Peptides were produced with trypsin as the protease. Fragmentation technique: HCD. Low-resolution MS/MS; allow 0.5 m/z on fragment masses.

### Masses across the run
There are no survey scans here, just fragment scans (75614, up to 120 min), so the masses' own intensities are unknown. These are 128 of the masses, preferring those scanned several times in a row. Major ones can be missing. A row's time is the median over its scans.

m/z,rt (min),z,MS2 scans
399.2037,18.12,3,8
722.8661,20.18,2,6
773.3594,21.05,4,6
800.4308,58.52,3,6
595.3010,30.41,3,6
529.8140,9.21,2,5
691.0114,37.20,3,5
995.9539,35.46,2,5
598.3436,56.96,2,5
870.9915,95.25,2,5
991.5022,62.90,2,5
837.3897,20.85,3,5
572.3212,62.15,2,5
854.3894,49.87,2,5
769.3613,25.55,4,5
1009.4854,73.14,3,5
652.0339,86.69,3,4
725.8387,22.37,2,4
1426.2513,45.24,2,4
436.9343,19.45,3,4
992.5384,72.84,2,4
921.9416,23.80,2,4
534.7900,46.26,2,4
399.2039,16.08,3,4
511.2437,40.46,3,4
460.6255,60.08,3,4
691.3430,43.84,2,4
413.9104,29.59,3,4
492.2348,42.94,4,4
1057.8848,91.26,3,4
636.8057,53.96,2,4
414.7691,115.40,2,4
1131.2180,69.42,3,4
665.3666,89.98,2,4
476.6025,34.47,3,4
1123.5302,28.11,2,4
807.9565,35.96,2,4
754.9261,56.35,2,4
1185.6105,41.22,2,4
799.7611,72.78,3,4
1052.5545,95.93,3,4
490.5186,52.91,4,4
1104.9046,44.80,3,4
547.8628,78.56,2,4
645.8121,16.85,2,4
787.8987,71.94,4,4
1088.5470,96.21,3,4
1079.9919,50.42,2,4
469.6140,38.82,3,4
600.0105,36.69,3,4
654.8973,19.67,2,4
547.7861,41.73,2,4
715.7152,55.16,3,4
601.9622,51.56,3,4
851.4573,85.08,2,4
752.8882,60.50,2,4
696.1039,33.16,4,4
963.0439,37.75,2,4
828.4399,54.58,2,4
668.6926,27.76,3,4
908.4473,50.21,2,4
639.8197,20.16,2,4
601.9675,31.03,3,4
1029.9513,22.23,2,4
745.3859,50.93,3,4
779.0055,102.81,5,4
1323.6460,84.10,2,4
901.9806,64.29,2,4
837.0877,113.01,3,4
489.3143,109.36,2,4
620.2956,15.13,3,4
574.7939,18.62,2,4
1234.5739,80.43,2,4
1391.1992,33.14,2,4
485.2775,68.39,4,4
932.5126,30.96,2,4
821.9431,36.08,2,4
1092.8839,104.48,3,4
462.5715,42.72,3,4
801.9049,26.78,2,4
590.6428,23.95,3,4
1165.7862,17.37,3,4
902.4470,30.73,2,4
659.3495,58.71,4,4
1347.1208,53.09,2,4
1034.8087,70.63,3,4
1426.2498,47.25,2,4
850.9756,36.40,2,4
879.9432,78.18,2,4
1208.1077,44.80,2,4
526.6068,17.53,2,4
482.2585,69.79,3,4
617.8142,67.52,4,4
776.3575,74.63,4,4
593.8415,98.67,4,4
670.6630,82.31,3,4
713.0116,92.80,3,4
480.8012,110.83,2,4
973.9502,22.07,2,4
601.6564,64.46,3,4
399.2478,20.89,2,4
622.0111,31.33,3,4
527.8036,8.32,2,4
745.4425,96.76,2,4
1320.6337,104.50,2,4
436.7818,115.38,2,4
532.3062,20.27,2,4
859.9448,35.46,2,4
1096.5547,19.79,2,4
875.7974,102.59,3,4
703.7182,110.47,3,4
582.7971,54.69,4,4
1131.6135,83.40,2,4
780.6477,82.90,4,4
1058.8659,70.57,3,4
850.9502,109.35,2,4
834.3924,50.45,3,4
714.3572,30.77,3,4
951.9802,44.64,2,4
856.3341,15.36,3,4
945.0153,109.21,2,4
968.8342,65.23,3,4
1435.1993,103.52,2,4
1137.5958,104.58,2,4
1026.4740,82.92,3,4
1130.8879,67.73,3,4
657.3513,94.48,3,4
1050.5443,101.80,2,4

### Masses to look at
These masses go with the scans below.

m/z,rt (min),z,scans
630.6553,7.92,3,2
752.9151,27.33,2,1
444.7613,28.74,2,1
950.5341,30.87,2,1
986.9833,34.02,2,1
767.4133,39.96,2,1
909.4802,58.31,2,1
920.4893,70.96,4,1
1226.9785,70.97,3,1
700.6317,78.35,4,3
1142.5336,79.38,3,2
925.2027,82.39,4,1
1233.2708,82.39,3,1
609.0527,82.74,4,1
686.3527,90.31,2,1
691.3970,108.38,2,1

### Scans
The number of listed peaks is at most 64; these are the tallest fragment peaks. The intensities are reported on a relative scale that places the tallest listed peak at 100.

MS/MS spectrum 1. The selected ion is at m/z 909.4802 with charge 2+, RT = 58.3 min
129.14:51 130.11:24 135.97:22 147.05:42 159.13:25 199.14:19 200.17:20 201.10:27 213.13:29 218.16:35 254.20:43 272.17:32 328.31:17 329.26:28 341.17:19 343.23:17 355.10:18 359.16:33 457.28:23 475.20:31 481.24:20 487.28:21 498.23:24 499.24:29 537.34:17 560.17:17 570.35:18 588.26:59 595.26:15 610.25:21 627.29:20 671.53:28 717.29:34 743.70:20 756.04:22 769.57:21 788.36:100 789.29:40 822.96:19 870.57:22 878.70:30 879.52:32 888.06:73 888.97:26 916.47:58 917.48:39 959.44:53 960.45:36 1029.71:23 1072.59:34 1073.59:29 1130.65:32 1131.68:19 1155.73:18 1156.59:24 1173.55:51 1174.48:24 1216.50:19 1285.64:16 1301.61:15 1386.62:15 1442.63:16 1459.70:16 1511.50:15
Plausible peptides:
* ASLSGTQTIK(+43.01)AELEQAK: 85%
* anything else: 15%
Peaks accounted for:
y7 788.36
y5 588.26
y8 959.44
y1-H2O 129.14
y10 1173.55
y1 147.05
y7 isotope 789.29
y8 isotope 960.45
y2 218.16
y6 717.29
y9 1072.59
b4 359.16
b3 272.17
y4 475.20
b6-H2O 499.24
y9 isotope 1073.59
y2-NH3 201.10
b2 159.13
y10 isotope 1174.48
y10-NH3 1156.59
y4-H2O 457.28
y2-H2O 200.17
b7-H2O 627.29
b4-H2O 341.17
y5-H2O 570.35
y13-NH3 1442.63
y13 1459.70
y11 1301.61

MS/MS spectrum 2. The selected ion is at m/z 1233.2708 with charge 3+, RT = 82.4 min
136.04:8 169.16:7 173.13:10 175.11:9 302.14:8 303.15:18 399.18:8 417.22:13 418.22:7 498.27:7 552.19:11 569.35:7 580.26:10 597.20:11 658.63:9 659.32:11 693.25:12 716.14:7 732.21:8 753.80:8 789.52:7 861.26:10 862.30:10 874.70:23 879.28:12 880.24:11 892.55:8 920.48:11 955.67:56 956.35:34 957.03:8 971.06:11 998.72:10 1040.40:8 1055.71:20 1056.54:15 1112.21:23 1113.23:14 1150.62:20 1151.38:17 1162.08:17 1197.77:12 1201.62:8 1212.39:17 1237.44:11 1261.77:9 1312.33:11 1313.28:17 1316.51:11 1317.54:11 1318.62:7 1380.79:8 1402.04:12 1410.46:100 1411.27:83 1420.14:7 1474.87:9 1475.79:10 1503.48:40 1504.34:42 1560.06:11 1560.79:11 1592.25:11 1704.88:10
Plausible peptides:
* TAEDYLGEPVTEAVITVPAYFN(+0.98)DAQRQATKDAGR: 60%
* TAEDYLGEPVTEAVITVPAYFNDAQ(+0.98)RQATKDAGR: 15%
* TAEDYLGEPVTEAVITVPAYFNDAQRQ(+0.98)ATKDAGR: 15%
Positional isomers that this scan does not fully resolve.
Peaks accounted for, taking the likeliest candidate:
y26++ 1410.46
y17++ 955.67
y28++ 1503.48
y20++ 1112.21
y19++ 1055.71
y3 303.15
y21++ 1162.08
b4 417.22
b8 879.28
b6 693.25
a5 552.19
y12 1316.51
y12++ 659.32
y14-H2O or a15 1560.79
y12 isotope 1317.54
y24++ 1312.33
y29++ 1560.06
b5 580.26
b8-H2O 861.26
b2 173.13
y27++ 1474.87
y23++ 1261.77
y1 175.11
b4-H2O 399.18
y11 1201.62
b7-H2O 732.21
b3 302.14
y29+++ 1040.40
imm. Y 136.04
y13++ 716.14

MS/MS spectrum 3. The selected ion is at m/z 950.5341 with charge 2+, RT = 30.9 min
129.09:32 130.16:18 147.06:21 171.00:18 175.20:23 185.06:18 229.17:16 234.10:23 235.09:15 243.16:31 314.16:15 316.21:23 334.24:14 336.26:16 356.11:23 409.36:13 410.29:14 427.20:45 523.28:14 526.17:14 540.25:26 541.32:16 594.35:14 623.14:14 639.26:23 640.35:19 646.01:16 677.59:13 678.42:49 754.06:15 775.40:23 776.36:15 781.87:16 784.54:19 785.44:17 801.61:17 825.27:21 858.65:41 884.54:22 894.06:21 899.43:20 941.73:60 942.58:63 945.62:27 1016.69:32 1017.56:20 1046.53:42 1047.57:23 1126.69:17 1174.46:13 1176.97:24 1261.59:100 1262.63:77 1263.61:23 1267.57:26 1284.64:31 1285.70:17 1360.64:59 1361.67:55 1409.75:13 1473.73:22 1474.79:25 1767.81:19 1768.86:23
Plausible peptides:
* LANQLVSQTGLRQGSLSK: 99%
Peaks accounted for:
y12 1261.59
y12 isotope 1262.63
precursor-H2O++ 941.73
y13 1360.64
y13 isotope 1361.67
b4 427.20
y10 1046.53
y16++ 858.65
y1-H2O 129.09
y9 945.62
b5 540.25
y17-H2O 1768.86
y10 isotope 1047.57
y7 775.40
y2 234.10
b6 639.26
y14 1473.73
y1 147.06
y17++ 894.06
b2 185.06
y15++ 801.61
b4-NH3 410.29
b5-NH3 523.28
b13 1409.75
y11 1174.46

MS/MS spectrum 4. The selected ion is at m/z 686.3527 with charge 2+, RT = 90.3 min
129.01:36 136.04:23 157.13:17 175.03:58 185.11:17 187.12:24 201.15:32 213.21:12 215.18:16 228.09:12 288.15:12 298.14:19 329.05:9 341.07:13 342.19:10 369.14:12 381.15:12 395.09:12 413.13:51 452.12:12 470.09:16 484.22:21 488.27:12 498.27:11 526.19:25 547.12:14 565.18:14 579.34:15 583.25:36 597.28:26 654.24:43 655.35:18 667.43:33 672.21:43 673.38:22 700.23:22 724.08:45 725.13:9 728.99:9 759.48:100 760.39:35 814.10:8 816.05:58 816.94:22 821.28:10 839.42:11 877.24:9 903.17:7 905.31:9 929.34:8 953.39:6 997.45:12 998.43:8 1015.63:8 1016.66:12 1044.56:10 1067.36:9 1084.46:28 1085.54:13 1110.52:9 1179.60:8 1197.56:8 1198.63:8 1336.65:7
Plausible peptides:
* DGTPLESNRNIR: 60%
* anything else: 40%
Peaks accounted for:
y6 759.48
y1 175.03
y5-H2O 654.24
y5 672.21
y6 isotope 760.39
b10 1084.46
y5 isotope 673.38
b7 700.23
b5 484.22
y1-H2O 157.13
b10 isotope 1085.54
y2 288.15
b10-NH3 1067.36
b11 1197.56
b11-H2O 1179.60
b9-NH3 953.39

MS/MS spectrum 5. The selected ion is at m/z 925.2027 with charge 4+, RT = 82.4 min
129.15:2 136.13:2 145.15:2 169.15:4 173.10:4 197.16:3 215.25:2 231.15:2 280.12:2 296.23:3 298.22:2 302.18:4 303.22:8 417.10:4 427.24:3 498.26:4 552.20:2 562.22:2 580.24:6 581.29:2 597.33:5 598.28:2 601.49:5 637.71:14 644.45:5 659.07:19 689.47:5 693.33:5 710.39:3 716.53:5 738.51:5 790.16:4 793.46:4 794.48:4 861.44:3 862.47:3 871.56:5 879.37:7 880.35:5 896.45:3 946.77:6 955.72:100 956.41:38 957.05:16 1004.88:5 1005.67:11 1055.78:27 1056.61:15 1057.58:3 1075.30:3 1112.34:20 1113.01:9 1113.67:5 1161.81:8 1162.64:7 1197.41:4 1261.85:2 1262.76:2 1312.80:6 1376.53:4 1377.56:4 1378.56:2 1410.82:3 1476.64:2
Plausible peptides:
* TAEDYLGEPVTEAVITVPAYFN(+0.98)DAQRQATKDAGR: 70%
* TAEDYLGEPVTEAVITVPAYFNDAQ(+0.98)RQATKDAGR: 15%
* TAEDYLGEPVTEAVITVPAYFNDAQRQ(+0.98)ATKDAGR: 15%
Positional isomers that this scan does not fully resolve.
Peaks accounted for, taking the likeliest candidate:
y17++ 955.72
y19++ 1055.78
y20++ 1112.34
y12++ 659.07
y17+++ 637.71
y3 303.22
y21++ 1161.81
b8 879.37
b5 580.24
y13++ 716.53
b6 693.33
y10-NH3 1113.67
y11++ 601.49
b8 isotope 880.35
y15++ 871.56
y22++ 1197.41
b13 1376.53
b2 173.10
b3 302.18
b4 417.10
b13 isotope 1377.56
b8-H2O 861.44
y23++ 1261.85
imm. Y 136.13
b5 isotope 581.29
a2 145.15

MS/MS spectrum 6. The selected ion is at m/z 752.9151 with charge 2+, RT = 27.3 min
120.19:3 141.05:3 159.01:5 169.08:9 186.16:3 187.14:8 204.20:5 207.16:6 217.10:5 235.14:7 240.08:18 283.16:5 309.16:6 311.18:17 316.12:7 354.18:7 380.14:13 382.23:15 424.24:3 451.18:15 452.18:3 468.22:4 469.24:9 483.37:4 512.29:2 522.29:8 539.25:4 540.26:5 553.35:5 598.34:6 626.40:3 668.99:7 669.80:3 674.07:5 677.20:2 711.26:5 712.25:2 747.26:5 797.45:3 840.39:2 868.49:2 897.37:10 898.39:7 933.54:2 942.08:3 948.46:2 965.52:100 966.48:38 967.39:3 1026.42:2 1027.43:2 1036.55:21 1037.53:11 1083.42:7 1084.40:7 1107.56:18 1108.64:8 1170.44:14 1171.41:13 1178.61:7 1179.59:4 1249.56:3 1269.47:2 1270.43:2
Plausible peptides:
* SAPAAAAPAAQPALAAR: 99%
Peaks accounted for:
y10 965.52
y10 isotope 966.48
y11 1036.55
y12 1107.56
b6-H2O 451.18
b5-H2O 380.14
y11 isotope 1037.53
b6 469.24
y12 isotope 1108.64
b7-H2O 522.29
y13 1178.61
b4-H2O 309.16
y6 598.34
b7 540.26
b2 159.01
y13 isotope 1179.59
y8 797.45
b2-H2O 141.05
a7 512.29
y9 868.49
y10-NH3 948.46

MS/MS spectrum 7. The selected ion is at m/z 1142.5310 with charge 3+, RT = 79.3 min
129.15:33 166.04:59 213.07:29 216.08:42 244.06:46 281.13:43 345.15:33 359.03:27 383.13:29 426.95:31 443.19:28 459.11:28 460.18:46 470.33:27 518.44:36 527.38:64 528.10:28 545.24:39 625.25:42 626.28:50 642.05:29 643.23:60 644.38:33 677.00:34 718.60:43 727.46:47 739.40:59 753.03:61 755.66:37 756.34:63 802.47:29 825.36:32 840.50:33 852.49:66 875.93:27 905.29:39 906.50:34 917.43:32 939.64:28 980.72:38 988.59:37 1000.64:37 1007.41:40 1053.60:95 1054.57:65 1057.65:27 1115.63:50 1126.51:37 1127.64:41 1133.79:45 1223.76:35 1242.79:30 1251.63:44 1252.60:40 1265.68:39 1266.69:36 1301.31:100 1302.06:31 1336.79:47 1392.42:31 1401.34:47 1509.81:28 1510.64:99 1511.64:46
Plausible peptides:
* KVRELLLSNPN(+0.98)STPDFSVDDSEGVAETNEDF: 60%
* KVRELLLSN(+0.98)PNSTPDFSVDDSEGVAETNEDF: 35%
Positional isomers that this scan does not fully resolve.
Peaks accounted for, taking the likeliest candidate:
b24++ 1301.31
b9 1053.60
b7 852.49
b9 isotope 1054.57
b9++ 527.38
b6 739.40
y1 166.04
b5 626.28
b25++ 1336.79
b26++ 1401.34
b13++ 727.46
b23++ 1251.63
y2 281.13
y5 625.25
b11 1265.68
b11 isotope 1266.69
b12++ 677.00
y7 825.36
b7++ 426.95
b23-H2O++ 1242.79
b8 939.64
b8++ 470.33
b19++ 1057.65

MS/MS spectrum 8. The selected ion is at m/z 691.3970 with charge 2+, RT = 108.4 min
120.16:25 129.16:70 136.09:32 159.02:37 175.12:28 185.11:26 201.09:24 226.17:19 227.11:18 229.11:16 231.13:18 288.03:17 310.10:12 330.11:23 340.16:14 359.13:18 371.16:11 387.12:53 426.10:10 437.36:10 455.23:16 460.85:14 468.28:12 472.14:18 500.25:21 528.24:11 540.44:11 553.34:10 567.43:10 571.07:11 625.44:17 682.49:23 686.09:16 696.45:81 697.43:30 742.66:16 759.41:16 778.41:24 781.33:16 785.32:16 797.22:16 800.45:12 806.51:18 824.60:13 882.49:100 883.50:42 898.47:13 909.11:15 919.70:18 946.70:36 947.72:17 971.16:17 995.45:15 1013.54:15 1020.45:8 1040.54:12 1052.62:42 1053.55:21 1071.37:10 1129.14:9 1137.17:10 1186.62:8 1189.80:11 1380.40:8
Plausible peptides:
* DDVGIWPLVVIR: 99%
Peaks accounted for:
y7 882.49
y6 696.45
b4 387.12
y9 1052.62
y7 isotope 883.50
imm. W 159.02
y6 isotope 697.43
y1 175.12
b3 330.11
precursor-H2O++ 682.49
y9 isotope 1053.55
b5 500.25
b2 231.13
a5 472.14
a4 359.13
y2 288.03
b9 995.45
y4-H2O 468.28

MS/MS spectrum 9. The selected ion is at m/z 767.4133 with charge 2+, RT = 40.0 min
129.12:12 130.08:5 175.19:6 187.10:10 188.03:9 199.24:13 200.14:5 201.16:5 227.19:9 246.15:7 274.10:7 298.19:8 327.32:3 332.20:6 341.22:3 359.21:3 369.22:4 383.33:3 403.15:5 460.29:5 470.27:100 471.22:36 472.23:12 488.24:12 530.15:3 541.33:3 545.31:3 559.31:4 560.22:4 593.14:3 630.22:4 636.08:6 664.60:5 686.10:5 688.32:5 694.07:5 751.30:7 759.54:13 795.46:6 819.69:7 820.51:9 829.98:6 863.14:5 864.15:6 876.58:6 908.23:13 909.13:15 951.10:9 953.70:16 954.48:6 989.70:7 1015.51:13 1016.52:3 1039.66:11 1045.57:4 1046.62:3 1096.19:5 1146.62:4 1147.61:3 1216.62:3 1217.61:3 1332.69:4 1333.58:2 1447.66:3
Plausible peptides: no reliable match

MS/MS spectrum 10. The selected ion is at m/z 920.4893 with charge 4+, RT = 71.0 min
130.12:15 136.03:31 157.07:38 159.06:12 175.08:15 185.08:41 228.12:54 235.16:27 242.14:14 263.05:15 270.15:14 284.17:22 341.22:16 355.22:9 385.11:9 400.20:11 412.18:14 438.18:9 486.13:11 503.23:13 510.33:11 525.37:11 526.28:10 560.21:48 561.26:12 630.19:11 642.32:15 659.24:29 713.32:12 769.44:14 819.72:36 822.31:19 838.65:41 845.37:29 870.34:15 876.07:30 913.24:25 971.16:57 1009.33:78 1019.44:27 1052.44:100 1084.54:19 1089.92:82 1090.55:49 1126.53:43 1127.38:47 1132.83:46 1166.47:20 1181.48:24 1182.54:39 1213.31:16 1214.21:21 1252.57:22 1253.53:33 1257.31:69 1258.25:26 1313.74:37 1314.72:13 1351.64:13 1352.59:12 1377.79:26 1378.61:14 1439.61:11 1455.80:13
Plausible peptides:
* AIVQLEDGVQISSGDTLARIPQESGGTKDITGGLPR: 90%
Peaks accounted for:
y31+++ 1052.44
y32+++ 1089.92
y30+++ 1009.33
y25++ 1257.31
y29+++ 971.16
y25+++ 838.65
b2 185.08
a2 157.07
y26++ 1313.74
b12 1253.53
y26+++ 876.07
y27++ 1377.79
b3 284.17
b11 1166.47
y1 175.08
b4 412.18
b7 769.44
y29++ 1455.80
y7 713.32
b5 525.37
y3 385.11

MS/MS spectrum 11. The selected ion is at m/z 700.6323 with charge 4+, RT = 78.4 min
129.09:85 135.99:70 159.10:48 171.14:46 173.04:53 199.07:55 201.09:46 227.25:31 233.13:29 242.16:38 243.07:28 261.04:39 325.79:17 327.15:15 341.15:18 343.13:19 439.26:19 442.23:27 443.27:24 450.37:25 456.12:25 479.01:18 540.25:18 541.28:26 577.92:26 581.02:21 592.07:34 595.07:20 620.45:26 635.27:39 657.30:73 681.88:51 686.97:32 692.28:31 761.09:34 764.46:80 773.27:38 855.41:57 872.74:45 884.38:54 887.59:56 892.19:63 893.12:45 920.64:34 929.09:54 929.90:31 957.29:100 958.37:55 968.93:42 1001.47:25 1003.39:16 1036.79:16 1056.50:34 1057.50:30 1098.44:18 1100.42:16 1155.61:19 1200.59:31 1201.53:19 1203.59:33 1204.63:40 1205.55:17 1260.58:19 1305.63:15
Plausible peptides:
* GLIGKEEDDVVVIKTPGGEVEFEVIK: 90%
Peaks accounted for:
b9 957.29
y1-H2O 129.09
y6 764.46
b9 isotope 958.37
b2 171.14
y16++ 872.74
b19++ 968.93
y5 635.27
y2-H2O 242.16
y14++ 773.27
b10 1056.50
y11 1203.59
b11 1155.61
b4 341.15
y19++ 1036.79

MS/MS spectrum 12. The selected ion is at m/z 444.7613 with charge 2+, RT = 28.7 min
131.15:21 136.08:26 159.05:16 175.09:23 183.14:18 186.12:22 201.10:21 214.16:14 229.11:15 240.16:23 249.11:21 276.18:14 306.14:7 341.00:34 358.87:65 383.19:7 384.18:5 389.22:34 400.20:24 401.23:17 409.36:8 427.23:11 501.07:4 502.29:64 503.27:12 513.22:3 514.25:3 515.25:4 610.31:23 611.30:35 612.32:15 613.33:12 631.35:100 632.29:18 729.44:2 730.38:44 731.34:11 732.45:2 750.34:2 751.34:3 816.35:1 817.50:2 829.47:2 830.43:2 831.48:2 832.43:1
Plausible peptides:
* GTVELLTR: 99%
Peaks accounted for:
y5 631.35
y4 502.29
y6 730.38
y3 389.22
y1 175.09
b3-H2O 240.16
a2 131.15
y5 isotope 632.29
b2 159.05
y2 276.18
y4 isotope 503.27
y6 isotope 731.34
y7 831.48
y7 isotope 832.43

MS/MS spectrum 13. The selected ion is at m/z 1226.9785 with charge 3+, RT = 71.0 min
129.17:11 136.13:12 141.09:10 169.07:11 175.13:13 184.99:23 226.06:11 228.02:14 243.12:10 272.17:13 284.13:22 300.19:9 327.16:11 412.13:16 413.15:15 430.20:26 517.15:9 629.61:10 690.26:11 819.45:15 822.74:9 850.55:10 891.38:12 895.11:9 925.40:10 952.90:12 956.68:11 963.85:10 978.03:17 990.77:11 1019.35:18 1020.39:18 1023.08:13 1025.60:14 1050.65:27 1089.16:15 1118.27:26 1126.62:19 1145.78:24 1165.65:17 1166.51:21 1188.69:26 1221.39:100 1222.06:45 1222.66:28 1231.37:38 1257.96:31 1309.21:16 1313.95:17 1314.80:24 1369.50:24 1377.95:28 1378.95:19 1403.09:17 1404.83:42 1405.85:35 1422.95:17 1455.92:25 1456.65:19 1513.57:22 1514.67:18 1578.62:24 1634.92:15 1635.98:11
The same neutral mass as scan 10, at another charge and at about the same time. Recurring here: that scan's b2, b3, b4, b11, y1, y26++, y27++ and y29++.
Plausible peptides:
* AIVQLEDGVQISSGDTLARIPQESGGTKDITGGLPR: 90%
Peaks accounted for:
y27++ 1377.95
y29++ 1455.92
b2 184.99
y30++ 1513.57
b3 284.13
b11 1166.51
y26++ 1313.95
y34+++ 1165.65
b4 412.13
y2 272.17
y1 175.13
y9 956.68
b9 925.40

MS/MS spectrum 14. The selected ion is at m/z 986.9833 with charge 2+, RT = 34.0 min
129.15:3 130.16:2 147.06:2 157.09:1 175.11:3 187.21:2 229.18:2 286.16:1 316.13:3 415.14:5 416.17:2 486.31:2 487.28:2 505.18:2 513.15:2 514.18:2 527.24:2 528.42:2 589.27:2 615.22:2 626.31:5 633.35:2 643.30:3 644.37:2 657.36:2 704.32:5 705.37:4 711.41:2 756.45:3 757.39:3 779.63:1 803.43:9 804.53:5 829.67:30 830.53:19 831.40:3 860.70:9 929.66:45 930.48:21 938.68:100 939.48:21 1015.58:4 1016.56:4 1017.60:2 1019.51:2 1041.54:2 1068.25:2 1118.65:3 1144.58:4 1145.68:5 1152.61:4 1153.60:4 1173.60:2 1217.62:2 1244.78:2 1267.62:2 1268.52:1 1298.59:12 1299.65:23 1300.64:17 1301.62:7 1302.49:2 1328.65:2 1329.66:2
Plausible peptides:
* NGNEAEVTDQSTSIRVPR: 20%
* EGAQATGQ(+0.98)SQGEALPNTKGK: 15%
* EGAQ(+0.98)ATGQSQGEALPNTKGK: 15%
* anything else: 50%
Peaks accounted for, taking the likeliest candidate:
y17++ 929.66
b11 1145.68
b4 415.14
y1 175.11
b10-NH3 1041.54

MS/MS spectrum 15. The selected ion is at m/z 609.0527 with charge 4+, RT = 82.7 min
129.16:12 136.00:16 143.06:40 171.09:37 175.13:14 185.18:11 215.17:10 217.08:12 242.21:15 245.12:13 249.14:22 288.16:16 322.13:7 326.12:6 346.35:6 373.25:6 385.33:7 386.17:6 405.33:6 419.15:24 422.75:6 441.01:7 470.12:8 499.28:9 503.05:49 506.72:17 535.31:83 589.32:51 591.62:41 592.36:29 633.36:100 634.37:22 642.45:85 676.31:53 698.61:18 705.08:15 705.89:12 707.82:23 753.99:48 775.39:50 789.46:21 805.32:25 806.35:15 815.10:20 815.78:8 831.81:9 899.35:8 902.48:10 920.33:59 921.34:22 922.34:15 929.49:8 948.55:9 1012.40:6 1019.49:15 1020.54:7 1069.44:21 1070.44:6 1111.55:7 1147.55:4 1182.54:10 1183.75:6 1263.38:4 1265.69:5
Plausible peptides:
* HFRDVDELGLTMVDESGLMLR: 99%
Peaks accounted for:
b11-H2O++ 633.36
b11++ 642.45
b9++ 535.31
y8 920.33
y6 676.31
y5 589.32
b20+++ 753.99
b10++ 591.62
b2++ 143.06
y7 805.32
y3 419.15
b12++ 707.82
y8 isotope 921.34
b9 1069.44
b14++ 815.10
b8++ 506.72
y2 288.16
y9 1019.49
y7 isotope 806.35
y1 175.13
b10 1182.54
b7 899.35
y9 isotope 1020.54
b9 isotope 1070.44
b8 1012.40

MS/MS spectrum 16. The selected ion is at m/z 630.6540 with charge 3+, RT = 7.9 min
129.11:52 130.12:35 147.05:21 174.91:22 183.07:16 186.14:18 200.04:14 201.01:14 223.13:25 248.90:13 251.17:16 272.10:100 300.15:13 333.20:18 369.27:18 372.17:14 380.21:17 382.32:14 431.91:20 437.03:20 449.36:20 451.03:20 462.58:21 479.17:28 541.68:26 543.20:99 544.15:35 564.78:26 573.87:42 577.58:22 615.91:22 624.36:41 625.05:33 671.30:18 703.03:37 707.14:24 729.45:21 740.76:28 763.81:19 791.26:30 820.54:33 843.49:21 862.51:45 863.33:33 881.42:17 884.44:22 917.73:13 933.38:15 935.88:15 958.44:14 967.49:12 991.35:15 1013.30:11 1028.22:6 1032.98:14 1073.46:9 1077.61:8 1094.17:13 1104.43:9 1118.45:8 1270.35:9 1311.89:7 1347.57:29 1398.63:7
Plausible peptides:
* KSYLGGGAGAAGGGGADPGNKK: 99%
Peaks accounted for:
y5++ 272.10
y5 543.20
y1-H2O 129.11
b10 862.51
y5 isotope 544.15
precursor-H2O+++ 625.05
b9 791.26
b17 1347.57
y11++ 479.17
y7 729.45
y9 843.49
y1 147.05
b10++ 431.91
y17++ 671.30
y21++ 881.42
b11 933.38
y3-NH3 372.17
b14 1104.43
y18 1398.63
y12 1028.22

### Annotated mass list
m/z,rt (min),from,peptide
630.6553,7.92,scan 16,KSYLGGGAGAAGGGGADPGNKK
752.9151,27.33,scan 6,SAPAAAAPAAQPALAAR
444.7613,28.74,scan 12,GTVELLTR
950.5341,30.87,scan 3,LANQLVSQTGLRQGSLSK
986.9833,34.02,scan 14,NGNEAEVTDQSTSIRVPR (only a guess)
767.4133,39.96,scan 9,no label
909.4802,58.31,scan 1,ASLSGTQTIK(+43.01)AELEQAK
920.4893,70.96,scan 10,AIVQLEDGVQISSGDTLARIPQESGGTKDITGGLPR
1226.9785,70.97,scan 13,AIVQLEDGVQISSGDTLARIPQESGGTKDITGGLPR
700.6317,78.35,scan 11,GLIGKEEDDVVVIKTPGGEVEFEVIK
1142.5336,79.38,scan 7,KVRELLLSNPN(+0.98)STPDFSVDDSEGVAETNEDF (site uncertain)
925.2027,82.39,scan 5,TAEDYLGEPVTEAVITVPAYFN(+0.98)DAQRQATKDAGR (site uncertain)
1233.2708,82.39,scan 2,TAEDYLGEPVTEAVITVPAYFN(+0.98)DAQRQATKDAGR (site uncertain)
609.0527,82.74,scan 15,HFRDVDELGLTMVDESGLMLR
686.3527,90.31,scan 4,DGTPLESNRNIR (uncertain)
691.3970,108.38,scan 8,DDVGIWPLVVIR